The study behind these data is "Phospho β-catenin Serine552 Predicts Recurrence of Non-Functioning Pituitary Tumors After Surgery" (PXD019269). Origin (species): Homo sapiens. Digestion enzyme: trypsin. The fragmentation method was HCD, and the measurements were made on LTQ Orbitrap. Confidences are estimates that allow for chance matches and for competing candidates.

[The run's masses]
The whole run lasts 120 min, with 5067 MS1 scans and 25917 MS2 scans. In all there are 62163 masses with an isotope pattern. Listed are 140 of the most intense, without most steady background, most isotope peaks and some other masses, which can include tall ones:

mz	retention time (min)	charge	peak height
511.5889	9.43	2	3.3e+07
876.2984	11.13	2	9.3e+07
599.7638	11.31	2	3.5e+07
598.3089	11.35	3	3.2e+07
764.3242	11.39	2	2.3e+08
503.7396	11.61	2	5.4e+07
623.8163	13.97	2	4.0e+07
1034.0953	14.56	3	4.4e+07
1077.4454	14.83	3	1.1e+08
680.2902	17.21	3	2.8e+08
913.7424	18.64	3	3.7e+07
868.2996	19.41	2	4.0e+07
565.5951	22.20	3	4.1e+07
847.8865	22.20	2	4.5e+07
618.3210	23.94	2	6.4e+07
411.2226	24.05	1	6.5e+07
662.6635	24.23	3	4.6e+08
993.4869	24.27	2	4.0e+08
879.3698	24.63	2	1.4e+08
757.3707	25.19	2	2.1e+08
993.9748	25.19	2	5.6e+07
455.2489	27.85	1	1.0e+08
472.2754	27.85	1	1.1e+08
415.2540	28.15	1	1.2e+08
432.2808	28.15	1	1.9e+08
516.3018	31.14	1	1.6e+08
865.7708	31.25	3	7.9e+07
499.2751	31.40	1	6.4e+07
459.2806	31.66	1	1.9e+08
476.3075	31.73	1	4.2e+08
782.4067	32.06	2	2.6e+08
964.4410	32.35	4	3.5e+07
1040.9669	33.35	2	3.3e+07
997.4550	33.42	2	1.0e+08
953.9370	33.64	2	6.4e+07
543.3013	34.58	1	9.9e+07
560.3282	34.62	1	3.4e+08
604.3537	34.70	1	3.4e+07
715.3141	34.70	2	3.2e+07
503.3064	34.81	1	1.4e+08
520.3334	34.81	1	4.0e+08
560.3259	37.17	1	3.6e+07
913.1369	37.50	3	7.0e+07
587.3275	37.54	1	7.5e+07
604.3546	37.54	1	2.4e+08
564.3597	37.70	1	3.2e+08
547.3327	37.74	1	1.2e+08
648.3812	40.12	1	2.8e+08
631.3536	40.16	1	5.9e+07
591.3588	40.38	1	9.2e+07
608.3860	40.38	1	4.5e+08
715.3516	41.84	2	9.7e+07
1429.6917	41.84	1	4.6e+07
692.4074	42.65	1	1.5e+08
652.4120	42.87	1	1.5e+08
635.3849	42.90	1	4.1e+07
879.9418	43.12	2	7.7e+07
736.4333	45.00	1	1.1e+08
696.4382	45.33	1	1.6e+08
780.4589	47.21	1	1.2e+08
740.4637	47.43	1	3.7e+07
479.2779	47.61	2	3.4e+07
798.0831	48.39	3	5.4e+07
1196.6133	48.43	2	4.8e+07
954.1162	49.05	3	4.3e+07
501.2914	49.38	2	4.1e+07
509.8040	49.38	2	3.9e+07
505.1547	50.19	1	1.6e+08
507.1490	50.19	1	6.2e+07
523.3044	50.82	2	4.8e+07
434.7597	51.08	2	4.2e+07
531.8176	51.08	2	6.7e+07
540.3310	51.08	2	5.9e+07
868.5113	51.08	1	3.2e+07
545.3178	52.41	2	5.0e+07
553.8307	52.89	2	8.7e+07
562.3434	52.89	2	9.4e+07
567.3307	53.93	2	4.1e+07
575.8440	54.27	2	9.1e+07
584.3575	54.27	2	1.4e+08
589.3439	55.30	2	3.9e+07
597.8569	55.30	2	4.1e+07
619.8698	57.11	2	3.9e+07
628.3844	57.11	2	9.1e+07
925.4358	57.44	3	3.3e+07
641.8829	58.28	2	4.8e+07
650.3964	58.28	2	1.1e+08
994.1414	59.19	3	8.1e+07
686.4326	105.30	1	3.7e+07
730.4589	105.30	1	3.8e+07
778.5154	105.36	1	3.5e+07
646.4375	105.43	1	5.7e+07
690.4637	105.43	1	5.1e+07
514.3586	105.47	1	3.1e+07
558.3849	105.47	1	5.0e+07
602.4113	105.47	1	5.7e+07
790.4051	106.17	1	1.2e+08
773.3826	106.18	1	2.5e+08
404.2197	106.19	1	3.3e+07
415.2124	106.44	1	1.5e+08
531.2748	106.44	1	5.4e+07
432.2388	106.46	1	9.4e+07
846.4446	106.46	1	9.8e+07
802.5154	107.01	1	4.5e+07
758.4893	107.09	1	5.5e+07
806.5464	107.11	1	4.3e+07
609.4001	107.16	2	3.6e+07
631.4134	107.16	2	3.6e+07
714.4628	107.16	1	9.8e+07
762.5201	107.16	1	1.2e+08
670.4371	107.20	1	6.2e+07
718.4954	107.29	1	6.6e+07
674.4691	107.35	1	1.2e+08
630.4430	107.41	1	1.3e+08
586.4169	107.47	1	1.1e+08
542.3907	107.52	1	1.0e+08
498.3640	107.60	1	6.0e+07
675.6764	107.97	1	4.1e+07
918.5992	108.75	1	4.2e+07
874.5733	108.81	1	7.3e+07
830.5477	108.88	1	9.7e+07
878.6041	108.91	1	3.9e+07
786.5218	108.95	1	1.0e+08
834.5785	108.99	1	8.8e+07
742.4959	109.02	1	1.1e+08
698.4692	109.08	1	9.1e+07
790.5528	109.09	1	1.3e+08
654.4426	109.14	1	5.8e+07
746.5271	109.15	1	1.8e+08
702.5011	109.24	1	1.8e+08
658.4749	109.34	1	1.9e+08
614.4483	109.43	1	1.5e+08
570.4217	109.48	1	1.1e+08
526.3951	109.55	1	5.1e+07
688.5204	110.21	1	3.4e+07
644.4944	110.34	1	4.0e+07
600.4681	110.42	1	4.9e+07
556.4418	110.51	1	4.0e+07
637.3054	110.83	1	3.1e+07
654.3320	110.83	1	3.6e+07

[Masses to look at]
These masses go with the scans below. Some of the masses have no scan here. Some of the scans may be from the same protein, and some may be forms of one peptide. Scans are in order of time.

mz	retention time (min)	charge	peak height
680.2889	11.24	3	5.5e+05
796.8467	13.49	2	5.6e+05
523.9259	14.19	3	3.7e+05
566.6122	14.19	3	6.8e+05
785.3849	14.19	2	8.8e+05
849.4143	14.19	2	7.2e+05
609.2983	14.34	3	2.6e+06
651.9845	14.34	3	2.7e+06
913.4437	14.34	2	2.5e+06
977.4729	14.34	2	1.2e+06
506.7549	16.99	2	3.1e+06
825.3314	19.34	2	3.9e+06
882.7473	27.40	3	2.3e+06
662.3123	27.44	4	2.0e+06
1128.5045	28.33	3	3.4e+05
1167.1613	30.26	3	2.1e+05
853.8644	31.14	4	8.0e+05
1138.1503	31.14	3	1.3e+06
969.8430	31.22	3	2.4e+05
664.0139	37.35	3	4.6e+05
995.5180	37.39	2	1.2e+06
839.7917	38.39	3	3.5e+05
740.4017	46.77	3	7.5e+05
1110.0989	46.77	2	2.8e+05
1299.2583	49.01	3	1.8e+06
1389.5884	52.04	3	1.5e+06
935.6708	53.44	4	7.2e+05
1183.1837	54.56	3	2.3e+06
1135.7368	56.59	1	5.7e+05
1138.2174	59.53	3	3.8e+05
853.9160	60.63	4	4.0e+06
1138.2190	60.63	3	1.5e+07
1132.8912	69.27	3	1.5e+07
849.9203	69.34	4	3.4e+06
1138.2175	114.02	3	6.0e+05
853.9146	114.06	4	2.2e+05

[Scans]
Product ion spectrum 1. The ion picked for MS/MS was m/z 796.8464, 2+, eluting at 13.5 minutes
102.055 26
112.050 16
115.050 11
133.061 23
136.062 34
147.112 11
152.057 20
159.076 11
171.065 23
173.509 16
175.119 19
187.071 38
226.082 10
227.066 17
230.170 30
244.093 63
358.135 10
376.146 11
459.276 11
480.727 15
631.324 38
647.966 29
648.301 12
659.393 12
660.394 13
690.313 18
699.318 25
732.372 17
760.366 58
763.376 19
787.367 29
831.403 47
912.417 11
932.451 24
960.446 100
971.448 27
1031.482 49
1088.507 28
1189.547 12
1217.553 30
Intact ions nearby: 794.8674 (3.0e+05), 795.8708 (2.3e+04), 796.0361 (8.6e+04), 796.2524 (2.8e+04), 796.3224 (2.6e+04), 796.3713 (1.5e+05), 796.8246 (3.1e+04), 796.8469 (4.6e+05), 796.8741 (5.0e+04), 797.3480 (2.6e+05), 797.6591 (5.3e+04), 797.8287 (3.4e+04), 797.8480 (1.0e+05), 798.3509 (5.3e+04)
Proposed peptide: [TMT6plex]-TQGDEAEAGEGGEN, confident, 99%
Identified fragments: 133.061 (y1) | 376.146 (y4) | 459.276 (b2) | 631.324 (b4) | 760.366 (b5) | 831.403 (b6) | 960.446 (b7) | 1031.482 (b8) | 1088.507 (b9) | 1217.553 (b10) | 115.050 (y1-H2O) | 244.093 (y2-H2O) | 358.135 (y4-H2O) | 732.372 (a5) | 932.451 (a7) | 1189.547 (a10) | 159.076 (internal GE-CO) | 187.071 (internal GE) | 102.055 (imm. E) | 230.170 (tag ion)

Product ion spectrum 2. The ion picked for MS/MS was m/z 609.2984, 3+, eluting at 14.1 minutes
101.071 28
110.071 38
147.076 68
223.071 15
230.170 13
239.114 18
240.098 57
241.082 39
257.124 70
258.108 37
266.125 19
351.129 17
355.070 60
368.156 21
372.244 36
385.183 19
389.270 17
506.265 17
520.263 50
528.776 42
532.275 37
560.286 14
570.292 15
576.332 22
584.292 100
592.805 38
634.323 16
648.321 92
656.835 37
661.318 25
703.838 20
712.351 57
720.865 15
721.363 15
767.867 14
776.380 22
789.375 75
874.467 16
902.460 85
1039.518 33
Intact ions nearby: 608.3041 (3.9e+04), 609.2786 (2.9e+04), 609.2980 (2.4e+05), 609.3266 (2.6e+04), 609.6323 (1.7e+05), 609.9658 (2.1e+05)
Proposed peptide: [TMT6plex]-AAC[Carbamidomethyl]EQLHQQQQQQ, confident, 99%
Identified fragments: 147.076 (y1) | 372.244 (b2) | 532.275 (b3) | 661.318 (b4) | 789.375 (b5) | 902.460 (b6) | 1039.518 (b7) | 520.263 (b7(2+)) | 584.292 (b8(2+)) | 648.321 (b9(2+)) | 712.351 (b10(2+)) | 776.380 (b11(2+)) | 257.124 (y2-H2O) | 258.108 (y2-NH3) | 385.183 (y3-H2O) | 703.838 (b10-NH3(2+)) | 767.867 (b11-NH3(2+)) | 874.467 (a6) | 266.125 (internal HQ) | 101.071 (imm. Q) | 110.071 (imm. H) | 230.170 (tag ion)

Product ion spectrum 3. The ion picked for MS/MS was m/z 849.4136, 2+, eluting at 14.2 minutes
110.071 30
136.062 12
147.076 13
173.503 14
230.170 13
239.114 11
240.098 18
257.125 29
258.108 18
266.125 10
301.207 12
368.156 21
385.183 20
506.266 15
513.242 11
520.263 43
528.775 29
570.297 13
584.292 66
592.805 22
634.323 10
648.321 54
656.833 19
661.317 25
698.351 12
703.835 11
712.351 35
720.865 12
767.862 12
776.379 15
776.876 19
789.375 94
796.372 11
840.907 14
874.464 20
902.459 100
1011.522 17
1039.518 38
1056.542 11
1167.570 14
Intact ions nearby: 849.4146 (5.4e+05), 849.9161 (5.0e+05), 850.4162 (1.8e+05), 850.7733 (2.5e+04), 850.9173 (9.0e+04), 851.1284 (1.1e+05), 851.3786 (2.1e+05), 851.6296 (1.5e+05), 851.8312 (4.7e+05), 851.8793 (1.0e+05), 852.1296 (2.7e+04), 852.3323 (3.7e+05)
Compared with scan 2, this peptide measures about 128.06 Da lighter. Recurring here: scan 2's b6, b7, b7(2+), b8(2+), b9(2+), b10(2+), b11(2+) and y1.
Proposed peptide: [TMT6plex]-AAC[Carbamidomethyl]EQLHQQQQQ, confident, 99%
Identified fragments: 147.076 (y1) | 796.372 (y6) | 301.207 (b1) | 661.317 (b4) | 789.375 (b5) | 902.459 (b6) | 1039.518 (b7) | 520.263 (b7(2+)) | 1167.570 (b8) | 584.292 (b8(2+)) | 648.321 (b9(2+)) | 712.351 (b10(2+)) | 776.379 (b11(2+)) | 257.125 (y2-H2O) | 258.108 (y2-NH3) | 385.183 (y3-H2O) | 513.242 (y4-H2O) | 703.835 (b10-NH3(2+)) | 767.862 (b11-NH3(2+)) | 874.464 (a6) | 1011.522 (a7) | 840.907 (parent-NH3(2+)) | 266.125 (internal HQ) | 110.071 (imm. H) | 230.170 (tag ion) | 776.876 (b11(2+) M+1)

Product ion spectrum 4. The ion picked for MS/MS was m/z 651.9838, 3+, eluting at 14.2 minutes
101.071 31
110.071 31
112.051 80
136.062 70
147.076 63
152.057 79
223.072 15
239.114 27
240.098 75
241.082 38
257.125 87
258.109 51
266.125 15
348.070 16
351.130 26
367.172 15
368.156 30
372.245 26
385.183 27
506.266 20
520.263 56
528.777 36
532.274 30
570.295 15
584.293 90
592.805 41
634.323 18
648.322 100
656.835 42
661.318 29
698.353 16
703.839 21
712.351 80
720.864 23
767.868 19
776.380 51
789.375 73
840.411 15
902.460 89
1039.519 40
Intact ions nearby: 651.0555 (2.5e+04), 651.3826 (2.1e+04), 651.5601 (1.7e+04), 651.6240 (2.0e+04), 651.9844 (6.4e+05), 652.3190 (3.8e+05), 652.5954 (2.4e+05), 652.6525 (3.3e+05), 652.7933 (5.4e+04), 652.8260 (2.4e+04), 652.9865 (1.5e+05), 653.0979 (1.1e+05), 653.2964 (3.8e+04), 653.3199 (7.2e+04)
Compared with scan 2, this peptide measures about 128.06 Da heavier. The two peak together, so the shorter may have broken off the longer in the ion source. Recurring here: scan 2's b6, b7, b7(2+), b8(2+), b9(2+), b10(2+), b11(2+) and y1.
Proposed peptide: [TMT6plex]-AAC[Carbamidomethyl]EQLHQQQQQQQ, confident, 99%
Identified fragments: 147.076 (y1) | 372.245 (b2) | 532.274 (b3) | 661.318 (b4) | 789.375 (b5) | 902.460 (b6) | 1039.519 (b7) | 520.263 (b7(2+)) | 584.293 (b8(2+)) | 648.322 (b9(2+)) | 712.351 (b10(2+)) | 776.380 (b11(2+)) | 840.411 (b12(2+)) | 257.125 (y2-H2O) | 258.109 (y2-NH3) | 385.183 (y3-H2O) | 703.839 (b10-NH3(2+)) | 767.868 (b11-NH3(2+)) | 266.125 (internal HQ) | 101.071 (imm. Q) | 110.071 (imm. H)

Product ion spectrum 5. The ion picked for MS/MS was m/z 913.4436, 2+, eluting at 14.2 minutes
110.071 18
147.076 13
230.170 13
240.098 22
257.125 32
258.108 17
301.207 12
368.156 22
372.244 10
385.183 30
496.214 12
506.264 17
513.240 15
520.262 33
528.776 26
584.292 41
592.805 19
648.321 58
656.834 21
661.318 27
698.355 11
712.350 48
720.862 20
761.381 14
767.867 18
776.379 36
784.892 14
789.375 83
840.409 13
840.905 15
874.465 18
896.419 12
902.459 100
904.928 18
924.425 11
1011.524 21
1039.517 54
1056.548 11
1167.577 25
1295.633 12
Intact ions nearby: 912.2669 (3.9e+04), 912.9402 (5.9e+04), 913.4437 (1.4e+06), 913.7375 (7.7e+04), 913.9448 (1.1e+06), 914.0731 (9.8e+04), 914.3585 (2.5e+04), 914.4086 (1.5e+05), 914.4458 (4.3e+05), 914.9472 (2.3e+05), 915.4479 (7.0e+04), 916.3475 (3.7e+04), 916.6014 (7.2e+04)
Same neutral mass as scan 2, at another charge and at about the same time. The peaks in common include scan 2's b6, b7, b7(2+), b8(2+), b9(2+), b10(2+), b11(2+) and y1.
Proposed peptide: [TMT6plex]-AAC[Carbamidomethyl]EQLHQQQQQQ, confident, 99%
Identified fragments: 147.076 (y1) | 924.425 (y7) | 301.207 (b1) | 372.244 (b2) | 661.318 (b4) | 789.375 (b5) | 902.459 (b6) | 1039.517 (b7) | 520.262 (b7(2+)) | 1167.577 (b8) | 584.292 (b8(2+)) | 1295.633 (b9) | 648.321 (b9(2+)) | 712.350 (b10(2+)) | 776.379 (b11(2+)) | 840.409 (b12(2+)) | 257.125 (y2-H2O) | 258.108 (y2-NH3) | 385.183 (y3-H2O) | 513.240 (y4-H2O) | 767.867 (b11-NH3(2+)) | 761.381 (a5) | 874.465 (a6) | 1011.524 (a7) | 904.928 (parent-NH3(2+)) | 110.071 (imm. H) | 230.170 (tag ion) | 840.905 (b12(2+) M+1)

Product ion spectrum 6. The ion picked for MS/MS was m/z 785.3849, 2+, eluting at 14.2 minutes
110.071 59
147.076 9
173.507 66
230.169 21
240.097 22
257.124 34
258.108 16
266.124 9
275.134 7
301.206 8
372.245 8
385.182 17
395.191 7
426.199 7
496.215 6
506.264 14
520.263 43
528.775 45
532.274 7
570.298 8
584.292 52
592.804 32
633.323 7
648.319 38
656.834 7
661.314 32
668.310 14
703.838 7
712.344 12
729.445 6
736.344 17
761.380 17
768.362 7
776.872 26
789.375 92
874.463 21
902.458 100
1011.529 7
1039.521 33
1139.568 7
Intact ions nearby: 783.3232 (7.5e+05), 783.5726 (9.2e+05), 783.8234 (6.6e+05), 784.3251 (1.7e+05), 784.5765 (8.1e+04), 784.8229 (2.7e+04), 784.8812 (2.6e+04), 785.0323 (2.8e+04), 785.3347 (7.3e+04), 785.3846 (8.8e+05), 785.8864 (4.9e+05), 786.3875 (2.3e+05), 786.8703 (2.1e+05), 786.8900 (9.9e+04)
Compared with scan 3, the neutral mass is about 128.06 Da lighter. The two peak together, so the shorter may have broken off the longer in the ion source. Shared peaks include that scan's b5, b6, b7, b7(2+), b8(2+), b9(2+), b10(2+) and y1. Moved by the same mass: scan 3's y6 to 668.310 (y5 here).
Proposed peptide: [TMT6plex]-AAC[Carbamidomethyl]EQLHQQQQ, confident, 99%
Identified fragments: 147.076 (y1) | 275.134 (y2) | 668.310 (y5) | 301.206 (b1) | 372.245 (b2) | 532.274 (b3) | 661.314 (b4) | 789.375 (b5) | 902.458 (b6) | 1039.521 (b7) | 520.263 (b7(2+)) | 584.292 (b8(2+)) | 648.319 (b9(2+)) | 712.344 (b10(2+)) | 257.124 (y2-H2O) | 258.108 (y2-NH3) | 385.182 (y3-H2O) | 703.838 (b10-NH3(2+)) | 633.323 (a4) | 761.380 (a5) | 874.463 (a6) | 776.872 (parent-NH3(2+)) | 266.124 (internal HQ) | 110.071 (imm. H) | 230.169 (tag ion)

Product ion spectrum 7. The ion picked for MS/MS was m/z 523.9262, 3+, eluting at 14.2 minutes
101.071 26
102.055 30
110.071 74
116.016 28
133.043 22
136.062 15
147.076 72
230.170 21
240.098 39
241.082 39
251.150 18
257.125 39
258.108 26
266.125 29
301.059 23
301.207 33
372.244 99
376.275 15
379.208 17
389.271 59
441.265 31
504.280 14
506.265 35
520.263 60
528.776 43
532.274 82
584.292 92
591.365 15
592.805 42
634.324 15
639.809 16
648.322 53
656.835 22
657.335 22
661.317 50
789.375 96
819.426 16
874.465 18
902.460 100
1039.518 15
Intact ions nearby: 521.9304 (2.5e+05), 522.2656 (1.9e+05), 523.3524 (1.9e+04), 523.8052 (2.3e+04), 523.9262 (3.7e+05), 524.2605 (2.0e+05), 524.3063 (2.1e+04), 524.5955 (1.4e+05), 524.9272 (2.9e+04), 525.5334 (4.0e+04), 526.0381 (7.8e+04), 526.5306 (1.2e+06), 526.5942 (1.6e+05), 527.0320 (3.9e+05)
Same neutral mass as scan 6, in a different charge state and at about the same time. Recurring here: scan 6's b4, b5, b6, b7, b7(2+), b8(2+), b9(2+) and y1.
Proposed peptide: [TMT6plex]-AAC[Carbamidomethyl]EQLHQQQQ, confident, 99%
Identified fragments: 147.076 (y1) | 301.207 (b1) | 372.244 (b2) | 532.274 (b3) | 661.317 (b4) | 789.375 (b5) | 902.460 (b6) | 1039.518 (b7) | 520.263 (b7(2+)) | 584.292 (b8(2+)) | 648.322 (b9(2+)) | 257.125 (y2-H2O) | 258.108 (y2-NH3) | 639.809 (b9-NH3(2+)) | 504.280 (a3) | 874.465 (a6) | 251.150 (internal LH) | 266.125 (internal HQ) | 379.208 (internal QLH) | 101.071 (imm. Q) | 102.055 (imm. E) | 110.071 (imm. H) | 133.043 (imm. C(cam)) | 230.170 (tag ion)

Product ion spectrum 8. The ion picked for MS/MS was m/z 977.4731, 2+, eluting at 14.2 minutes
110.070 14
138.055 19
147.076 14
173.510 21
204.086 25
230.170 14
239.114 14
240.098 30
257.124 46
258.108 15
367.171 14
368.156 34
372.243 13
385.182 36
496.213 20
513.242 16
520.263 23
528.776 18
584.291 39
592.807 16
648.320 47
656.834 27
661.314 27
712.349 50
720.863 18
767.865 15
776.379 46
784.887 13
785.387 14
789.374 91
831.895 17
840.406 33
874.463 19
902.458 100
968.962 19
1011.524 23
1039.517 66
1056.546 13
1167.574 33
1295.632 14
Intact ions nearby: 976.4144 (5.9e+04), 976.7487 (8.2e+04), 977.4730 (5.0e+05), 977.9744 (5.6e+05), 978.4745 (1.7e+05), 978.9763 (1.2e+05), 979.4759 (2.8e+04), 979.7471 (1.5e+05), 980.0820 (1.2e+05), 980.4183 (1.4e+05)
Same neutral mass as scan 4, at another charge and at about the same time. Recurring here: scan 4's b7, b7(2+), b8(2+), b9(2+), b10(2+), b11(2+), b12(2+) and y1.
Proposed peptide: [TMT6plex]-AAC[Carbamidomethyl]EQLHQQQQQQQ, confident, 99%
Identified fragments: 147.076 (y1) | 372.243 (b2) | 661.314 (b4) | 789.374 (b5) | 902.458 (b6) | 1039.517 (b7) | 520.263 (b7(2+)) | 1167.574 (b8) | 584.291 (b8(2+)) | 1295.632 (b9) | 648.320 (b9(2+)) | 712.349 (b10(2+)) | 776.379 (b11(2+)) | 840.406 (b12(2+)) | 257.124 (y2-H2O) | 258.108 (y2-NH3) | 385.182 (y3-H2O) | 513.242 (y4-H2O) | 767.865 (b11-NH3(2+)) | 831.895 (b12-NH3(2+)) | 874.463 (a6) | 1011.524 (a7) | 968.962 (parent-NH3(2+)) | 110.070 (imm. H) | 230.170 (tag ion)

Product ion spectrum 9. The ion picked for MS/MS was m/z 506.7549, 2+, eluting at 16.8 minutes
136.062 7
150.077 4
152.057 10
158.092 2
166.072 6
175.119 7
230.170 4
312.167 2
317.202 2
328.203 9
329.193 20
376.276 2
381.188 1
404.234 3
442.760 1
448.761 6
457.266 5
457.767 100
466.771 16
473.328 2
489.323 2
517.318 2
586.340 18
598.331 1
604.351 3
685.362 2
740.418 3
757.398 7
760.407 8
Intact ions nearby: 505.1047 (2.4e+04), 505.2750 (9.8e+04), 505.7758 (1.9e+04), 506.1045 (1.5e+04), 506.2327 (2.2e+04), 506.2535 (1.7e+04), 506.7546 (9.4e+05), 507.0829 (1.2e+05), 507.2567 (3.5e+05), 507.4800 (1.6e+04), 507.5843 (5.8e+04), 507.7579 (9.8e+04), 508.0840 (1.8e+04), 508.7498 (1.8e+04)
Proposed peptide: [TMT6plex]-SSLS[Phospho]PGR, probable, 95%
Identified fragments: 175.119 (y1) | 329.193 (y3) | 317.202 (b1) | 404.234 (b2) | 517.318 (b3) | 158.092 (y1-NH3) | 312.167 (y3-NH3) | 598.331 (y6-H3PO4) | 586.340 (b4-H3PO4) | 740.418 (b6-H3PO4) | 489.323 (a3) | 457.767 (parent-H3PO4(2+)) | 230.170 (tag ion)

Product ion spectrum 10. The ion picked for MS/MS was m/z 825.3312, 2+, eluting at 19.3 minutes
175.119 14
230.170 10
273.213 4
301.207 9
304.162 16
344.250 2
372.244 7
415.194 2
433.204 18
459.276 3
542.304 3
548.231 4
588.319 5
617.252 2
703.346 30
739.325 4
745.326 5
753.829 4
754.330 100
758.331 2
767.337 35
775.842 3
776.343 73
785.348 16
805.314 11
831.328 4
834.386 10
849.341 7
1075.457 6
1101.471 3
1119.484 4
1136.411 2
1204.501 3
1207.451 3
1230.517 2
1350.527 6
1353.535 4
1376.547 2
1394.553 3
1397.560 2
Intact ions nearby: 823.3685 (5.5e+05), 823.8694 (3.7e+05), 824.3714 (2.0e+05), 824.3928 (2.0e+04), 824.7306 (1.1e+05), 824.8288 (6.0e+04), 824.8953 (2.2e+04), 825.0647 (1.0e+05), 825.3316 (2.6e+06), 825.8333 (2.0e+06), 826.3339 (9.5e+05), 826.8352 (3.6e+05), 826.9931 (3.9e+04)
Proposed peptide: [TMT6plex]-AASEDMTS[Phospho]DEER, probable, 90% / [TMT6plex]-AASEDMT[Phospho]SDEER, unlikely, 10%
Identified fragments for the first candidate: 175.119 (y1) | 304.162 (y2) | 433.204 (y3) | 548.231 (y4) | 301.207 (b1) | 372.244 (b2) | 459.276 (b3) | 588.319 (b4) | 703.346 (b5) | 834.386 (b6) | 415.194 (y3-H2O) | 617.252 (y5-H3PO4) | 849.341 (y7-H3PO4) | 1119.484 (b9-H3PO4) | 273.213 (a1) | 344.250 (a2) | 776.343 (parent-H3PO4(2+)) | 230.170 (tag ion)

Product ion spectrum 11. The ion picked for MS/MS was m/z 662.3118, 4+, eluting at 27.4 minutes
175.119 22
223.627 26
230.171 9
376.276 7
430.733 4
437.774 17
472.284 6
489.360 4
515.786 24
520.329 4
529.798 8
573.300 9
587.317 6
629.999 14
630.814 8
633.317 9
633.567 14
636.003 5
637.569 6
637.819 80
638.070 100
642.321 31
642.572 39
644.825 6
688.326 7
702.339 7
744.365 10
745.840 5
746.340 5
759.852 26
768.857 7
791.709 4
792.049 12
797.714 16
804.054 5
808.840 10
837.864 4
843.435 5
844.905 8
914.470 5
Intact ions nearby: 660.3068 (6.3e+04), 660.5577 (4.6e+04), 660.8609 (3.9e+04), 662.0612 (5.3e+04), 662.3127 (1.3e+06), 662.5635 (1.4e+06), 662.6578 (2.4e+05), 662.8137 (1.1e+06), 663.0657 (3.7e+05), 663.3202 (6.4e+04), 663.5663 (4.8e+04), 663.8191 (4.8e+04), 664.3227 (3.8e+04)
Proposed peptide: [TMT6plex]-TAK[TMT6plex]DS[Phospho]DDDDDVAVTVDRDR, probable, 95%
Identified fragments: 175.119 (y1) | 223.627 (y3(2+)) | 430.733 (y7(2+)) | 515.786 (y9(2+)) | 573.300 (y10(2+)) | 630.814 (y11(2+)) | 688.326 (y12(2+)) | 745.840 (y13(2+)) | 437.774 (b4(2+)) | 808.840 (b10(2+)) | 744.365 (y6-NH3) | 843.435 (y7-NH3) | 914.470 (y8-NH3) | 837.864 (y15-H3PO4(2+)) | 472.284 (b5-H3PO4(2+)) | 529.798 (b6-H3PO4(2+)) | 587.317 (b7-H3PO4(2+)) | 644.825 (b8-H3PO4(2+)) | 702.339 (b9-H3PO4(2+)) | 759.852 (b10-H3PO4(2+)) | 844.905 (b12-H3PO4(2+)) | 637.819 (parent-H3PO4(4+)) | 230.171 (tag ion) | 638.070 (parent-H3PO4(4+) M+1) | 746.340 (y13(2+) M+1)

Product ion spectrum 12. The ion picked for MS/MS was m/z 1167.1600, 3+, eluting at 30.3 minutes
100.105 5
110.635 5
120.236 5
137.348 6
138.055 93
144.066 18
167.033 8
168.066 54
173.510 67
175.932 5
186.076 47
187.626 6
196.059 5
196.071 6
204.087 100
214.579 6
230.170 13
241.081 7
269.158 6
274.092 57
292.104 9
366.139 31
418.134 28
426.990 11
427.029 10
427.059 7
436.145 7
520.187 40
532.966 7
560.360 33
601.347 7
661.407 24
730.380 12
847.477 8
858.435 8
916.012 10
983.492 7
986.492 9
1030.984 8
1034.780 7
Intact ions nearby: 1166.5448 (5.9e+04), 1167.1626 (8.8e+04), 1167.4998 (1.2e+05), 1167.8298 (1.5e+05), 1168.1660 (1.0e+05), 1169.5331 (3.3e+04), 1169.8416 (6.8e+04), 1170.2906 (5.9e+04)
Proposed peptide: [TMT6plex]-EELEQQTDGDC[Carbamidomethyl]EEDEEEENDGETPK[TMT6plex]S, probable, 90%
Identified fragments: 560.360 (y3) | 661.407 (y4) | 847.477 (y6) | 601.347 (b3) | 730.380 (b4) | 858.435 (b5) | 986.492 (b6) | 230.170 (tag ion)

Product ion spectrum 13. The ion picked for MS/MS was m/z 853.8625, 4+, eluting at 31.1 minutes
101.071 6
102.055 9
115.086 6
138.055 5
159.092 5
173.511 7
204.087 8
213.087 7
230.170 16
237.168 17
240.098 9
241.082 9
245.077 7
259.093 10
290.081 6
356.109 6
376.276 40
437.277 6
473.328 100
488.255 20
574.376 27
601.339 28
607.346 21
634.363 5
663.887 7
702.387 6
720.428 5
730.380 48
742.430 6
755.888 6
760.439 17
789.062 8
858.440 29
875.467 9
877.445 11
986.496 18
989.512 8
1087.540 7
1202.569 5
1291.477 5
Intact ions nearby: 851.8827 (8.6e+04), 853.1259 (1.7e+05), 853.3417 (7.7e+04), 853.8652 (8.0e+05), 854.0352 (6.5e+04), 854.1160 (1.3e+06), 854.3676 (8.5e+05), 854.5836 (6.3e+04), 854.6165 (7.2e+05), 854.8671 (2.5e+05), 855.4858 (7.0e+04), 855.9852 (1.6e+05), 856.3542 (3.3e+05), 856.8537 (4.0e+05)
Against scan 12, this peptide measures about 87.04 Da lighter. Shared peaks include scan 12's b3, b4, b5 and b6. Shifted by that mass: scan 12's y3 to 473.328 (y2 here), y4 to 574.376 (y3 here), y6 to 760.439 (y5 here).
Proposed peptide: [TMT6plex]-EELEQQTDGDC[Carbamidomethyl]EEDEEEENDGETPK[TMT6plex], confident, 99%
Identified fragments: 376.276 (y1) | 473.328 (y2) | 237.168 (y2(2+)) | 574.376 (y3) | 760.439 (y5) | 875.467 (y6) | 989.512 (y7) | 488.255 (b2) | 601.339 (b3) | 730.380 (b4) | 858.440 (b5) | 986.496 (b6) | 1087.540 (b7) | 1202.569 (b8) | 742.430 (y5-H2O) | 702.387 (a4) | 241.082 (internal EE-H2O) | 245.077 (internal ED) | 259.093 (internal EE) | 290.081 (internal C[Carbamidomethyl]E) | 101.071 (imm. Q) | 102.055 (imm. E) | 230.170 (tag ion)

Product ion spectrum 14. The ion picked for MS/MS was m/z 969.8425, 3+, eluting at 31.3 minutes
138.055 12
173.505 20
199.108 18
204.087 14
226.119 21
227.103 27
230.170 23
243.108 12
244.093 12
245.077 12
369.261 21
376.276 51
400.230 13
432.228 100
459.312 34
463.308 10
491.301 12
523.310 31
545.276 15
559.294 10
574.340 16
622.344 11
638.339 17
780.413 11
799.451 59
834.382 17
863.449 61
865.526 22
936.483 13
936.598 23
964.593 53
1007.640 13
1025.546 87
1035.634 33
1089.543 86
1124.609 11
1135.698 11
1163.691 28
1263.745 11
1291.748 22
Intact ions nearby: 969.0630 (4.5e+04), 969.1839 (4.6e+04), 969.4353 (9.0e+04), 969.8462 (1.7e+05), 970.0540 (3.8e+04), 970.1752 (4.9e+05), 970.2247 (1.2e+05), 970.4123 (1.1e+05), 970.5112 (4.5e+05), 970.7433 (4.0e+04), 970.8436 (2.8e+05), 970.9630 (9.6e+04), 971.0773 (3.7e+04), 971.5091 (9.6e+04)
Proposed peptide: VLRPQVTAVAQQNQGEVPEPQDM[Oxidation]K[TMT6plex], probable, 90%
Identified fragments: 376.276 (y1) | 523.310 (y2) | 638.339 (y3) | 863.449 (y5) | 432.228 (y5(2+)) | 1089.543 (y7) | 545.276 (y7(2+)) | 369.261 (b3) | 865.526 (b8) | 964.593 (b9) | 1035.634 (b10) | 1163.691 (b11) | 1291.748 (b12) | 459.312 (y2-CH4SO) | 574.340 (y3-CH4SO) | 799.451 (y5-CH4SO) | 400.230 (y5-CH4SO(2+)) | 1025.546 (y7-CH4SO) | 1124.609 (y8-CH4SO) | 936.598 (a9) | 1007.640 (a10) | 1135.698 (a11) | 1263.745 (a12) | 199.108 (internal PE-CO) | 226.119 (internal PQ) | 227.103 (internal PE) | 243.108 (internal QN) | 244.093 (internal QD) | 230.170 (tag ion)

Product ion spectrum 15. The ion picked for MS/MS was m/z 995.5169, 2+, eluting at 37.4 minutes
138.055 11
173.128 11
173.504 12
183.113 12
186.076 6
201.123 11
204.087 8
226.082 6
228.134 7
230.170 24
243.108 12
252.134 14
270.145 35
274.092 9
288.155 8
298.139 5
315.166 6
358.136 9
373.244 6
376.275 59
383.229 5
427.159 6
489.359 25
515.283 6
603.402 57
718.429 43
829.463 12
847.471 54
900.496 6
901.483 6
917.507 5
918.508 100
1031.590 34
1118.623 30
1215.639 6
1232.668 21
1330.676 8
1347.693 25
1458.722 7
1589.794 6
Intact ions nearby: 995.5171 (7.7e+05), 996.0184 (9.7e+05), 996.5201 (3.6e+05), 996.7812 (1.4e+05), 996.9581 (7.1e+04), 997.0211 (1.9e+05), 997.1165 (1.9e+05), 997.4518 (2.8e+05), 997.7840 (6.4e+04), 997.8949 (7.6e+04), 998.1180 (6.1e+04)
Proposed peptide: LSSLNQDNSLAEDNLK[TMT6plex], confident, 99%
Identified fragments: 376.275 (y1) | 489.359 (y2) | 603.402 (y3) | 718.429 (y4) | 847.471 (y5) | 918.508 (y6) | 1031.590 (y7) | 1118.623 (y8) | 1232.668 (y9) | 1347.693 (y10) | 1589.794 (y12) | 201.123 (b2) | 288.155 (b3) | 515.283 (b5) | 829.463 (y5-H2O) | 900.496 (y6-H2O) | 901.483 (y6-NH3) | 1215.639 (y9-NH3) | 1330.676 (y10-NH3) | 1458.722 (y11-NH3) | 183.113 (b2-H2O) | 270.145 (b3-H2O) | 383.229 (b4-H2O) | 173.128 (a2) | 228.134 (internal LN) | 243.108 (internal NQ) | 315.166 (internal SLN) | 358.136 (internal NQD) | 230.170 (tag ion)

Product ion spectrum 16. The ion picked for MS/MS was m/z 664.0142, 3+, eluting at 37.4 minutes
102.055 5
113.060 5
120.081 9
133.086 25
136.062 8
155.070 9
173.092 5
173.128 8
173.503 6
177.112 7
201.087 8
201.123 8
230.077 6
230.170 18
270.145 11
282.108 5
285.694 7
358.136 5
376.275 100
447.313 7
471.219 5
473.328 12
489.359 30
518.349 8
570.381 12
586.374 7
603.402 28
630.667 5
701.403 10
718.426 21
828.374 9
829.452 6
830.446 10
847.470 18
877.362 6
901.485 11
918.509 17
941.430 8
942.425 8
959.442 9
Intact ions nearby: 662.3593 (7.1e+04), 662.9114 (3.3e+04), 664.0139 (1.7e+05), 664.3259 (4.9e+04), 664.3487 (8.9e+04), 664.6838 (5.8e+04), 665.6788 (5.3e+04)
Same neutral mass as scan 15, at another charge and at about the same time. Recurring here: scan 15's b2, y1, y2, y3, y4, y5 and y6.
Proposed peptide: LSSLNQDNSLAEDNLK[TMT6plex], confident, 99%
Identified fragments: 376.275 (y1) | 489.359 (y2) | 603.402 (y3) | 718.426 (y4) | 847.470 (y5) | 918.509 (y6) | 201.123 (b2) | 959.442 (b9) | 586.374 (y3-NH3) | 701.403 (y4-NH3) | 830.446 (y5-NH3) | 901.485 (y6-NH3) | 270.145 (b3-H2O) | 941.430 (b9-H2O) | 173.128 (a2) | 173.092 (internal AE-CO) | 201.087 (internal AE) | 230.077 (internal DN) | 358.136 (internal NQD) | 471.219 (internal LNQD) | 102.055 (imm. E) | 230.170 (tag ion)

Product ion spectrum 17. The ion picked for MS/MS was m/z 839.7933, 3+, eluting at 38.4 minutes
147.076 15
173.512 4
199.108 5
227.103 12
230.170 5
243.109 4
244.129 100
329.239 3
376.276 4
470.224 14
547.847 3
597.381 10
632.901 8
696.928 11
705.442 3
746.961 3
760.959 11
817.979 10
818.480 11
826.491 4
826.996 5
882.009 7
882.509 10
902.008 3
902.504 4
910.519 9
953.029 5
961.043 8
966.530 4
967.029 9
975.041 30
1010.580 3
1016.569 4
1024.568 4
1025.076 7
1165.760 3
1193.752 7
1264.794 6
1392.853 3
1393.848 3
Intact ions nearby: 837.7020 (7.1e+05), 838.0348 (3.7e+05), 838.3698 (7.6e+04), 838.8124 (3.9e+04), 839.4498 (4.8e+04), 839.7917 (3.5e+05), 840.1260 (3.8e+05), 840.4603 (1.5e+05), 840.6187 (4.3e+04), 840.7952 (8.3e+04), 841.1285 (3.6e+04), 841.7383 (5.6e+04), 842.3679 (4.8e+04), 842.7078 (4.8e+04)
Proposed peptide: [TMT6plex]-VLRPQVTAVAQQNQGEVPEPQ, confident, 99%
Identified fragments: 147.076 (y1) | 244.129 (y2) | 470.224 (y4) | 329.239 (b1) | 547.847 (b8(2+)) | 1193.752 (b9) | 597.381 (b9(2+)) | 1264.794 (b10) | 632.901 (b10(2+)) | 1392.853 (b11) | 696.928 (b11(2+)) | 760.959 (b12(2+)) | 817.979 (b13(2+)) | 882.009 (b14(2+)) | 910.519 (b15(2+)) | 975.041 (b16(2+)) | 1024.568 (b17(2+)) | 227.103 (y2-NH3) | 902.008 (b15-NH3(2+)) | 966.530 (b16-NH3(2+)) | 1165.760 (a9) | 243.109 (internal QN) | 230.170 (tag ion) | 818.480 (b13(2+) M+1) | 882.509 (b14(2+) M+1) | 902.504 (b15-NH3(2+) M+1) | 967.029 (b16-NH3(2+) M+1) | 1025.076 (b17(2+) M+1) | 1393.848 (b11 M+1)

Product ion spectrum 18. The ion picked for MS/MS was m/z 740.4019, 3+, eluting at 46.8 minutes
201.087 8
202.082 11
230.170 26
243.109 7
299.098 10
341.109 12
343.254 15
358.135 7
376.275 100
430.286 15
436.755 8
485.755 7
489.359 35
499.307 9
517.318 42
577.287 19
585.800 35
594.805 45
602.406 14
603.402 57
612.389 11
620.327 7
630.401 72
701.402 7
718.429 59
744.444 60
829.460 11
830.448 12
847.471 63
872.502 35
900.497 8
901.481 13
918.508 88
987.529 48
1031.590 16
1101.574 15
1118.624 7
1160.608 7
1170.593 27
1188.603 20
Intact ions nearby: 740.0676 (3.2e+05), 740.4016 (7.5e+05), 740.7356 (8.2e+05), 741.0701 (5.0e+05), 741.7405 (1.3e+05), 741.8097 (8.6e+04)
Relative to scan 16, this peptide measures about 229.16 Da heavier. Shared peaks include that scan's y1, y2, y3, y4, y5 and y6. Shifted by that mass: scan 16's b2 to 430.286, b9 to 1188.603.
Proposed peptide: [TMT6plex]-LSSLNQDNSLAEDNLK[TMT6plex], confident, 99%
Identified fragments: 376.275 (y1) | 489.359 (y2) | 603.402 (y3) | 718.429 (y4) | 847.471 (y5) | 918.508 (y6) | 1031.590 (y7) | 1118.624 (y8) | 343.254 (b1) | 430.286 (b2) | 517.318 (b3) | 630.401 (b4) | 744.444 (b5) | 872.502 (b6) | 987.529 (b7) | 1101.574 (b8) | 1188.603 (b9) | 701.402 (y4-NH3) | 829.460 (y5-H2O) | 830.448 (y5-NH3) | 900.497 (y6-H2O) | 901.481 (y6-NH3) | 499.307 (b3-H2O) | 612.389 (b4-H2O) | 1170.593 (b9-H2O) | 602.406 (a4) | 1160.608 (a9) | 201.087 (internal AE) | 202.082 (internal NS) | 243.109 (internal NQ) | 358.135 (internal NQD) | 230.170 (tag ion)

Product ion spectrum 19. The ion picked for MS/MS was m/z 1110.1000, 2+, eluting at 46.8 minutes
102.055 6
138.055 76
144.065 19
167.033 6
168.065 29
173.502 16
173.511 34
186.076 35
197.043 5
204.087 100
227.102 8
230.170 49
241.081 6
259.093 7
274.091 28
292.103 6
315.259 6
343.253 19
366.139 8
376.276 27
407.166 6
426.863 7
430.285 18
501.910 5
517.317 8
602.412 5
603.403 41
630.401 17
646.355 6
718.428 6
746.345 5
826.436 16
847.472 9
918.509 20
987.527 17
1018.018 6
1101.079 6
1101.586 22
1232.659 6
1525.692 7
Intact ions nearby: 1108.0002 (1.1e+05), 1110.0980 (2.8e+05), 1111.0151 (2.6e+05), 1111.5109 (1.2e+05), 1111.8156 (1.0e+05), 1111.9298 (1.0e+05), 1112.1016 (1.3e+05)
The same neutral mass as scan 18, in a different charge state and at about the same time. The peaks in common include that scan's b3, b4, b7, y1, y3, y4, y5 and y6.
Proposed peptide: [TMT6plex]-LSSLNQDNSLAEDNLK[TMT6plex], confident, 99%
Identified fragments: 376.276 (y1) | 603.403 (y3) | 718.428 (y4) | 847.472 (y5) | 918.509 (y6) | 1232.659 (y9) | 343.253 (b1) | 430.285 (b2) | 517.317 (b3) | 630.401 (b4) | 987.527 (b7) | 315.259 (a1) | 102.055 (imm. E) | 230.170 (tag ion)

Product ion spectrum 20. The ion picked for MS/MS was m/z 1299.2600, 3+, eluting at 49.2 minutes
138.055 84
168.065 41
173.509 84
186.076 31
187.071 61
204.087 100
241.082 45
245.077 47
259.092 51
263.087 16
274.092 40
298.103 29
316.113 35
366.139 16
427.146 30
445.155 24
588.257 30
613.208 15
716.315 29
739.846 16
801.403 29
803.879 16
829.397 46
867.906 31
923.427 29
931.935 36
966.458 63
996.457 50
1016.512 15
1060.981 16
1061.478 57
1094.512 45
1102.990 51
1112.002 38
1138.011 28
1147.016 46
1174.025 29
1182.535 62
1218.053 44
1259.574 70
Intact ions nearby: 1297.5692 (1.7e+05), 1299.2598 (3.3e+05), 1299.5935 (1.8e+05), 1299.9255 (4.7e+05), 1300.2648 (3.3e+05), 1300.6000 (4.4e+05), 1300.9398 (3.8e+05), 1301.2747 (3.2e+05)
Proposed peptide: RAAC[Carbamidomethyl]EQLHQQQQQQQEETAAATLLLQGEEEGEED, probable, 90%
Identified fragments: 263.087 (y2) | 588.257 (b5) | 716.315 (b6) | 829.397 (b7) | 966.458 (b8) | 1094.512 (b9) | 739.846 (b12(2+)) | 803.879 (b13(2+)) | 867.906 (b14(2+)) | 931.935 (b15(2+)) | 996.457 (b16(2+)) | 1060.981 (b17(2+)) | 1147.016 (b19(2+)) | 1182.535 (b20(2+)) | 1218.053 (b21(2+)) | 245.077 (y2-H2O) | 923.427 (b15-NH3(2+)) | 1102.990 (b18-NH3(2+)) | 1138.011 (b19-H2O(2+)) | 1174.025 (b20-NH3(2+)) | 1259.574 (b22-H2O(2+)) | 801.403 (a7) | 187.071 (internal GE) | 241.082 (internal EE-H2O) | 259.092 (internal EE) | 298.103 (internal GEE-H2O) | 316.113 (internal GEE) | 445.155 (internal GEEE)

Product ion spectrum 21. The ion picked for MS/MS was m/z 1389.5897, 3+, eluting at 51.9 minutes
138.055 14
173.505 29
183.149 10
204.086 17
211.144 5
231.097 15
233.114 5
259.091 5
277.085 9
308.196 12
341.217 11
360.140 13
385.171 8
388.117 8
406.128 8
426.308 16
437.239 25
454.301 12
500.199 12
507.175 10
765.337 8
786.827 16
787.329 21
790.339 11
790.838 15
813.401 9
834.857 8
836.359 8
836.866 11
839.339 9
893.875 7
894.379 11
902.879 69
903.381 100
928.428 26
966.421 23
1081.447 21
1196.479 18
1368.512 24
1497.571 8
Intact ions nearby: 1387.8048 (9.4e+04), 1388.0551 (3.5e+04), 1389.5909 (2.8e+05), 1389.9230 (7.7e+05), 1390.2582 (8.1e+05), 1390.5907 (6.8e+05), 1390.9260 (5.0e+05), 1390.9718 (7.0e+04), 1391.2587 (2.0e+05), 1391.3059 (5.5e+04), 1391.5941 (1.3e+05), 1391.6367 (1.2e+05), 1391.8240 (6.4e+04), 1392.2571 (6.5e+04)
Proposed peptide: LGLGIDEDDPTADDTSAAVTEEM[Oxidation]PPLEGDDDTSRMEEVD, likely, 70% / LGLGIDEDDP[Oxidation]TADDTSAAVTEEMPPLEGDDDTSRMEEVD, unlikely, 15%
Identified fragments for the first candidate: 233.114 (y2) | 966.421 (y8) | 1081.447 (y9) | 1196.479 (y10) | 1368.512 (y12) | 1497.571 (y13) | 902.879 (y16(2+)) | 341.217 (b4) | 454.301 (b5) | 813.401 (b8) | 928.428 (b9) | 893.875 (y16-H2O(2+)) | 894.379 (y16-NH3(2+)) | 426.308 (a5) | 308.196 (internal PPL) | 360.140 (internal TEE) | 385.171 (internal DPTA) | 388.117 (internal EEM[Oxidation]-H2O) | 406.128 (internal EEM[Oxidation]) | 437.239 (internal PPLE) | 500.199 (internal PTADD) | 507.175 (internal TEEM[Oxidation]) | 903.381 (y16(2+) M+1)

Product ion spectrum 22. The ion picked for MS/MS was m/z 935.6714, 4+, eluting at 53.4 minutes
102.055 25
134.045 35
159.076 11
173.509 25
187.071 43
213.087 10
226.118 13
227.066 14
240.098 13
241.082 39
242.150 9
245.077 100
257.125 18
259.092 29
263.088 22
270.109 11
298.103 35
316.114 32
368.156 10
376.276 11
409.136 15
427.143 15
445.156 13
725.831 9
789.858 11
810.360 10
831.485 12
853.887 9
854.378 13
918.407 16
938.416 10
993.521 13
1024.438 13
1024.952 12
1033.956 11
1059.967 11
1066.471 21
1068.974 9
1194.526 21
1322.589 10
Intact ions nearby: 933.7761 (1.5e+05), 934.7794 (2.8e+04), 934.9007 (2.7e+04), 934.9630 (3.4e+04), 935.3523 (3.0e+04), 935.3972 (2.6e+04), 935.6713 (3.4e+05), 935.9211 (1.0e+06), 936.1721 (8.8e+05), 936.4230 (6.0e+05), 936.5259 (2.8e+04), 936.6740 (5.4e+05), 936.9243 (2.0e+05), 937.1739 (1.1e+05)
Against scan 20, the neutral mass is about 156.10 Da lighter. Recurring here: scan 20's y2. Shifted by that mass, divided by the ion's charge: scan 20's b8 to 810.360 (b7 here), b9 to 938.416 (b8 here), b13(2+) to 725.831 (b12(2+) here), b14(2+) to 789.858 (b13(2+) here), b15(2+) to 853.887 (b14(2+) here).
Proposed peptide: AAC[Carbamidomethyl]EQLHQQQQQQQEETAAATLLLQGEEEGEED, probable, 90%
Identified fragments: 134.045 (y1) | 263.088 (y2) | 810.360 (b7) | 938.416 (b8) | 1066.471 (b9) | 1194.526 (b10) | 1322.589 (b11) | 725.831 (b12(2+)) | 789.858 (b13(2+)) | 853.887 (b14(2+)) | 918.407 (b15(2+)) | 1068.974 (b18(2+)) | 245.077 (y2-H2O) | 1024.438 (b17-H2O(2+)) | 1059.967 (b18-H2O(2+)) | 159.076 (internal GE-CO) | 187.071 (internal GE) | 241.082 (internal EE-H2O) | 242.150 (internal QL) | 257.125 (internal QQ) | 259.092 (internal EE) | 298.103 (internal GEE-H2O) | 316.114 (internal GEE) | 445.156 (internal GEEE) | 102.055 (imm. E)

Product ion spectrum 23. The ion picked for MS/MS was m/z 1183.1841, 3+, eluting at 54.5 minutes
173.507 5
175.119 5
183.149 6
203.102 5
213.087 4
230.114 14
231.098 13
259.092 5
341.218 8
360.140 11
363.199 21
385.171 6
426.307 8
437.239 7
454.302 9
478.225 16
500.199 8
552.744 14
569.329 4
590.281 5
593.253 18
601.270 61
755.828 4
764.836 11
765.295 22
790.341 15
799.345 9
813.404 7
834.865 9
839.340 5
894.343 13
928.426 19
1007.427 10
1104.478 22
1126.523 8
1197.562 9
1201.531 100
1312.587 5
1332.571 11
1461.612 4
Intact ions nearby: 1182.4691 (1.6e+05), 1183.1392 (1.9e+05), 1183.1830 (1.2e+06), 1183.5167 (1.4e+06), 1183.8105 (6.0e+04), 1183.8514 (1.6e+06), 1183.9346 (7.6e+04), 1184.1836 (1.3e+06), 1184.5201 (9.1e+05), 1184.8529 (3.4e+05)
Proposed peptide: LGLGIDEDDPTADDTSAAVTEEMPPLEGDDDTSR, confident, 99%
Identified fragments: 175.119 (y1) | 363.199 (y3) | 478.225 (y4) | 593.253 (y5) | 765.295 (y7) | 894.343 (y8) | 1007.427 (y9) | 1104.478 (y10) | 552.744 (y10(2+)) | 1201.531 (y11) | 601.270 (y11(2+)) | 1332.571 (y12) | 1461.612 (y13) | 341.218 (b4) | 454.302 (b5) | 569.329 (b6) | 813.404 (b8) | 928.426 (b9) | 1126.523 (b11) | 1197.562 (b12) | 1312.587 (b13) | 426.307 (a5) | 203.102 (internal TE-CO) | 213.087 (internal DP) | 230.114 (internal SAA) | 231.098 (internal TE) | 259.092 (internal EE) | 360.140 (internal TEE) | 385.171 (internal DPTA) | 437.239 (internal PPLE) | 500.199 (internal PTADD)

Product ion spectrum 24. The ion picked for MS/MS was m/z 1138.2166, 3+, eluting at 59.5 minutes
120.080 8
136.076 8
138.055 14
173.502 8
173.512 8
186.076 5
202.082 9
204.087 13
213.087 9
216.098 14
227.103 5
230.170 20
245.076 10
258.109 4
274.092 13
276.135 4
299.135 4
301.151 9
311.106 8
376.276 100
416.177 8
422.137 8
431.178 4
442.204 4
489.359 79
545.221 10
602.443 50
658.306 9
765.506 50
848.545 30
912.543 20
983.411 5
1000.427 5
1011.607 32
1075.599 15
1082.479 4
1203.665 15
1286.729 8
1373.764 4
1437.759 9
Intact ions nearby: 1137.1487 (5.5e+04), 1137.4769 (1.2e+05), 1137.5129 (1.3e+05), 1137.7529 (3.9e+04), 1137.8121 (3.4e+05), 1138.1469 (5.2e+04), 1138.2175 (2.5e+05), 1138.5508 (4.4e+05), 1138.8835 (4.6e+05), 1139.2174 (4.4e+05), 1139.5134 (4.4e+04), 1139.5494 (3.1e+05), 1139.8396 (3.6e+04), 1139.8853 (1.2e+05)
Proposed peptide: NSVDELNNNVEAVSQTSSSSFQYM[Oxidation]YLLK[TMT6plex], confident, 99%
Identified fragments: 376.276 (y1) | 489.359 (y2) | 602.443 (y3) | 765.506 (y4) | 912.543 (y5) | 1075.599 (y6) | 1203.665 (y7) | 1437.759 (y9) | 202.082 (b2) | 301.151 (b3) | 416.177 (b4) | 545.221 (b5) | 658.306 (b6) | 1000.427 (b9) | 848.545 (y5-CH4SO) | 1011.607 (y6-CH4SO) | 1286.729 (y8-CH4SO) | 1373.764 (y9-CH4SO) | 983.411 (b9-NH3) | 1082.479 (b10-NH3) | 216.098 (internal SQ) | 245.076 (internal DE) | 276.135 (internal FQ) | 311.106 (internal YM[Oxidation]) | 431.178 (internal SVDE) | 442.204 (internal NNNV) | 120.080 (imm. F) | 136.076 (imm. Y) | 230.170 (tag ion)

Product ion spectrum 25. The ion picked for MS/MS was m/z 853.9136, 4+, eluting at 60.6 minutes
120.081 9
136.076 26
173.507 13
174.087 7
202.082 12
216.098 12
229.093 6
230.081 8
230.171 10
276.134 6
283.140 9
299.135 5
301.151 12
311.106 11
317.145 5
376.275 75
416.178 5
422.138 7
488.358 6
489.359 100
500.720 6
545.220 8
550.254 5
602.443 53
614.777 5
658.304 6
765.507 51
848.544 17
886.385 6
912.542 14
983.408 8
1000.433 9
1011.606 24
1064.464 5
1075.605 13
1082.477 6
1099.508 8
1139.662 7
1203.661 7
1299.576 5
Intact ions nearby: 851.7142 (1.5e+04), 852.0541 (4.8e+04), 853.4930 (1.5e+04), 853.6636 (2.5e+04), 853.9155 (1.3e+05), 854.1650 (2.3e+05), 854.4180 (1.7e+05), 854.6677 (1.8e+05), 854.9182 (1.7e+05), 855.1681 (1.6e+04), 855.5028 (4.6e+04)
Same neutral mass as scan 24, in a different charge state. The peaks in common include scan 24's b9, y1, y2, y3, y4, y5, y6 and y7.
Proposed peptide: NSVDELNNNVEAVSQTSSSSFQYM[Oxidation]YLLK[TMT6plex], confident, 99%
Identified fragments: 376.275 (y1) | 489.359 (y2) | 602.443 (y3) | 765.507 (y4) | 912.542 (y5) | 1075.605 (y6) | 1203.661 (y7) | 202.082 (b2) | 301.151 (b3) | 416.178 (b4) | 545.220 (b5) | 658.304 (b6) | 886.385 (b8) | 1000.433 (b9) | 1099.508 (b10) | 1299.576 (b12) | 848.544 (y5-CH4SO) | 1011.606 (y6-CH4SO) | 1139.662 (y7-CH4SO) | 283.140 (b3-H2O) | 983.408 (b9-NH3) | 1082.477 (b10-NH3) | 174.087 (a2) | 216.098 (internal SQ) | 229.093 (internal NN) | 276.134 (internal FQ) | 299.135 (internal SQT-H2O) | 311.106 (internal YM[Oxidation]) | 317.145 (internal SQT) | 120.081 (imm. F) | 136.076 (imm. Y) | 230.171 (tag ion)

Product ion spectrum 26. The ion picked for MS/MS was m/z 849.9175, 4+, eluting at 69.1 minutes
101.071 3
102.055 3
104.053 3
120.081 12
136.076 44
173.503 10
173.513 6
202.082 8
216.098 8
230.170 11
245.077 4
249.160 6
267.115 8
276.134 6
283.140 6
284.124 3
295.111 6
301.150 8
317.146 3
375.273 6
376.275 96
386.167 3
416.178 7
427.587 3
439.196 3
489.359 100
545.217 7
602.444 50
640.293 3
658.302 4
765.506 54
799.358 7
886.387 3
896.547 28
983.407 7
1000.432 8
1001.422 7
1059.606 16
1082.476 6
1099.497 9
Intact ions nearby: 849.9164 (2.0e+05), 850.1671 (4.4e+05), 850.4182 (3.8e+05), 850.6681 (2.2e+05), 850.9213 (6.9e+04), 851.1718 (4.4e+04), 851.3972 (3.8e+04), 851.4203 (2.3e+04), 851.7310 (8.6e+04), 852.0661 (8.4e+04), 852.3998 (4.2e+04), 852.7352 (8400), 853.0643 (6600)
Compared with scan 25, the neutral mass is about 15.98 Da lighter. Recurring here: scan 25's b6, b8, b9, b10, y1, y2, y3 and y4. Moved by the same mass: that scan's y5 to 896.547, y6 to 1059.606.
Proposed peptide: NSVDELNNNVEAVSQTSSSSFQYMYLLK[TMT6plex], confident, 99%
Identified fragments: 376.275 (y1) | 489.359 (y2) | 602.444 (y3) | 765.506 (y4) | 896.547 (y5) | 1059.606 (y6) | 202.082 (b2) | 301.150 (b3) | 416.178 (b4) | 545.217 (b5) | 658.302 (b6) | 886.387 (b8) | 1000.432 (b9) | 1099.497 (b10) | 283.140 (b3-H2O) | 284.124 (b3-NH3) | 640.293 (b6-H2O) | 983.407 (b9-NH3) | 1082.476 (b10-NH3) | 216.098 (internal SQ) | 245.077 (internal DE) | 267.115 (internal YM-CO) | 276.134 (internal FQ) | 295.111 (internal YM) | 317.146 (internal SQT) | 439.196 (internal FQY) | 101.071 (imm. Q) | 102.055 (imm. E) | 104.053 (imm. M) | 120.081 (imm. F) | 136.076 (imm. Y) | 230.170 (tag ion)

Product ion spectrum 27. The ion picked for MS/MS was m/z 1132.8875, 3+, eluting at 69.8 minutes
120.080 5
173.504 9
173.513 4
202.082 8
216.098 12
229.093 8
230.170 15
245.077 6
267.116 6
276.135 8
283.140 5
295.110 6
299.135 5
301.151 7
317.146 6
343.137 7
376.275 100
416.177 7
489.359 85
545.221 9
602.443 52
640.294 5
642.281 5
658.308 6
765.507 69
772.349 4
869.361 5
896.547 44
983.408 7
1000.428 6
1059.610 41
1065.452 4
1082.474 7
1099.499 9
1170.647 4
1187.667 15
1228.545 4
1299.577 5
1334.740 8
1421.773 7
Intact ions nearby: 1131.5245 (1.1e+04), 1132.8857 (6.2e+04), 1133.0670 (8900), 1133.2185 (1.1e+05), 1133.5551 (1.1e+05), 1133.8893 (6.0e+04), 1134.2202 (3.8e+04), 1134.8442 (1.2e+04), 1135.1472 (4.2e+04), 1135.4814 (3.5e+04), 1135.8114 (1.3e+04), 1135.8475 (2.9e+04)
The same neutral mass as scan 26, in a different charge state. Shared peaks include that scan's b9, b10, y1, y2, y3, y4, y5 and y6.
Proposed peptide: NSVDELNNNVEAVSQTSSSSFQYMYLLK[TMT6plex], confident, 99%
Identified fragments: 376.275 (y1) | 489.359 (y2) | 602.443 (y3) | 765.507 (y4) | 896.547 (y5) | 1059.610 (y6) | 1187.667 (y7) | 1334.740 (y8) | 1421.773 (y9) | 202.082 (b2) | 301.151 (b3) | 416.177 (b4) | 545.221 (b5) | 658.308 (b6) | 772.349 (b7) | 1000.428 (b9) | 1099.499 (b10) | 1228.545 (b11) | 1299.577 (b12) | 1170.647 (y7-NH3) | 283.140 (b3-H2O) | 640.294 (b6-H2O) | 869.361 (b8-NH3) | 983.408 (b9-NH3) | 1082.474 (b10-NH3) | 216.098 (internal SQ) | 229.093 (internal NN) | 245.077 (internal DE) | 267.116 (internal YM-CO) | 276.135 (internal FQ) | 295.110 (internal YM) | 299.135 (internal SQT-H2O) | 317.146 (internal SQT) | 343.137 (internal NNN) | 120.080 (imm. F) | 230.170 (tag ion)

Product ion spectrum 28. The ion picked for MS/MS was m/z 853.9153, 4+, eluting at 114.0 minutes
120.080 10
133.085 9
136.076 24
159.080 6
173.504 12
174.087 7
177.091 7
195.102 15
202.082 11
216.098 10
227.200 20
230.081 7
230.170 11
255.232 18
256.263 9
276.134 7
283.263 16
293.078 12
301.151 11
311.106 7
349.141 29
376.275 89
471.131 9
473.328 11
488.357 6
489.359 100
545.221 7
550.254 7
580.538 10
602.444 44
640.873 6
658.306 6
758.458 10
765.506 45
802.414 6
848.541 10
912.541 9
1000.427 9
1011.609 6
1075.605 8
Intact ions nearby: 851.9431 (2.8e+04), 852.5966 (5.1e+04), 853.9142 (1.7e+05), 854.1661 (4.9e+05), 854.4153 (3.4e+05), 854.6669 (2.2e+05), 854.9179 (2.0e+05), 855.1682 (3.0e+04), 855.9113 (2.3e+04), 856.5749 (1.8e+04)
The same neutral mass as scan 24, at another charge, but 55 min later. Recurring here: scan 24's b6, b9, y1, y2, y3, y4, y5 and y6.
Proposed peptide: NSVDELNNNVEAVSQTSSSSFQYM[Oxidation]YLLK[TMT6plex], probable, 90%
Identified fragments: 376.275 (y1) | 489.359 (y2) | 602.444 (y3) | 765.506 (y4) | 912.541 (y5) | 1075.605 (y6) | 202.082 (b2) | 301.151 (b3) | 545.221 (b5) | 658.306 (b6) | 1000.427 (b9) | 848.541 (y5-CH4SO) | 1011.609 (y6-CH4SO) | 174.087 (a2) | 216.098 (internal SQ) | 276.134 (internal FQ) | 311.106 (internal YM[Oxidation]) | 120.080 (imm. F) | 136.076 (imm. Y) | 230.170 (tag ion)

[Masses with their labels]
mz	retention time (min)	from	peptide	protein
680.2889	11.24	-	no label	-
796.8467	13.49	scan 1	[TMT6plex]-TQGDEAEAGEGGEN	YWHAZ
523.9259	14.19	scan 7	[TMT6plex]-AAC[Carbamidomethyl]EQLHQQQQ	PURA
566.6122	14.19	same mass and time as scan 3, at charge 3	[TMT6plex]-AAC[Carbamidomethyl]EQLHQQQQQ	PURA
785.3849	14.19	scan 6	[TMT6plex]-AAC[Carbamidomethyl]EQLHQQQQ	PURA
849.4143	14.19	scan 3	[TMT6plex]-AAC[Carbamidomethyl]EQLHQQQQQ	PURA
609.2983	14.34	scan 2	[TMT6plex]-AAC[Carbamidomethyl]EQLHQQQQQQ	PURA
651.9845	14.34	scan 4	[TMT6plex]-AAC[Carbamidomethyl]EQLHQQQQQQQ	PURA
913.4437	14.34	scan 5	[TMT6plex]-AAC[Carbamidomethyl]EQLHQQQQQQ	PURA
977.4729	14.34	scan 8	[TMT6plex]-AAC[Carbamidomethyl]EQLHQQQQQQQ	PURA
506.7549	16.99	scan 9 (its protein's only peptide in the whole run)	[TMT6plex]-SSLS[Phospho]PGR	DDX23 (or a close relative) (rests on one peptide)
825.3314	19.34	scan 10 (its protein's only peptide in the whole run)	[TMT6plex]-AASEDMTS[Phospho]DEER (site uncertain)	CIC (rests on one peptide)
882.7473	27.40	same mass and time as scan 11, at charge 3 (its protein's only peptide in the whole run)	[TMT6plex]-TAK[TMT6plex]DS[Phospho]DDDDDVAVTVDRDR	STX1A (rests on one peptide)
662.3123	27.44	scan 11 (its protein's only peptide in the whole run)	[TMT6plex]-TAK[TMT6plex]DS[Phospho]DDDDDVAVTVDRDR	STX1A (rests on one peptide)
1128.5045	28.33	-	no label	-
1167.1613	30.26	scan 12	[TMT6plex]-EELEQQTDGDC[Carbamidomethyl]EEDEEEENDGETPK[TMT6plex]S	SEC62
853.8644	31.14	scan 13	[TMT6plex]-EELEQQTDGDC[Carbamidomethyl]EEDEEEENDGETPK[TMT6plex]	SEC62
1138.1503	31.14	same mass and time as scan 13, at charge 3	[TMT6plex]-EELEQQTDGDC[Carbamidomethyl]EEDEEEENDGETPK[TMT6plex]	SEC62
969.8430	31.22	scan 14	VLRPQVTAVAQQNQGEVPEPQDM[Oxidation]K[TMT6plex]	DYNC1H1
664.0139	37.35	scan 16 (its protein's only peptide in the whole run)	LSSLNQDNSLAEDNLK[TMT6plex]	TRIP11 (rests on one peptide)
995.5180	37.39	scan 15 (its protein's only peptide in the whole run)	LSSLNQDNSLAEDNLK[TMT6plex]	TRIP11 (rests on one peptide)
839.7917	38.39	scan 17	[TMT6plex]-VLRPQVTAVAQQNQGEVPEPQ	DYNC1H1
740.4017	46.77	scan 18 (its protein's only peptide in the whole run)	[TMT6plex]-LSSLNQDNSLAEDNLK[TMT6plex]	TRIP11 (rests on one peptide)
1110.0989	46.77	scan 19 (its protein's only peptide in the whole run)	[TMT6plex]-LSSLNQDNSLAEDNLK[TMT6plex]	TRIP11 (rests on one peptide)
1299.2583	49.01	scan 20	RAAC[Carbamidomethyl]EQLHQQQQQQQEETAAATLLLQGEEEGEED	PURA
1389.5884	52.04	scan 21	LGLGIDEDDPTADDTSAAVTEEM[Oxidation]PPLEGDDDTSRMEEVD (site uncertain)	HSP90AA1
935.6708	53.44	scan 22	AAC[Carbamidomethyl]EQLHQQQQQQQEETAAATLLLQGEEEGEED	PURA
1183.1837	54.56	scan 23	LGLGIDEDDPTADDTSAAVTEEMPPLEGDDDTSR	HSP90AA1
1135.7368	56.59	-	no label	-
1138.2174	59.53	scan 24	NSVDELNNNVEAVSQTSSSSFQYM[Oxidation]YLLK[TMT6plex]	FGB
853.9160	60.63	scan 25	NSVDELNNNVEAVSQTSSSSFQYM[Oxidation]YLLK[TMT6plex]	FGB
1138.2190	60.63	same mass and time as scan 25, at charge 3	NSVDELNNNVEAVSQTSSSSFQYM[Oxidation]YLLK[TMT6plex]	FGB
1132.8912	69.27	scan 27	NSVDELNNNVEAVSQTSSSSFQYMYLLK[TMT6plex]	FGB
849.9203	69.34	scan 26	NSVDELNNNVEAVSQTSSSSFQYMYLLK[TMT6plex]	FGB
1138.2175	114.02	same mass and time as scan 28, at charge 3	NSVDELNNNVEAVSQTSSSSFQYM[Oxidation]YLLK[TMT6plex]	FGB
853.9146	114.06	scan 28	NSVDELNNNVEAVSQTSSSSFQYM[Oxidation]YLLK[TMT6plex]	FGB

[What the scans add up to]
- Scans 2, 3, 4, 5, 6, 7, 8, 20 and 22: 6 peptides of Transcriptional activator protein Pur-alpha (PURA, Q00577). These scans cover residues 289-322 of its 322 residues.
- Scans 12 and 13: 2 peptides of Translocation protein SEC62 (SEC62, Q99442). These scans cover residues 369-394 of its 399 residues.
- Scans 14 and 17: 2 peptides of Cytoplasmic dynein 1 heavy chain 1 (DYNC1H1, Q14204). These scans cover residues 483-506 of its 4646 residues.
- Scans 21 and 23: 2 peptides of Heat shock protein HSP 90-alpha (HSP90AA1, P07900). These scans cover residues 694-732 of its 732 residues.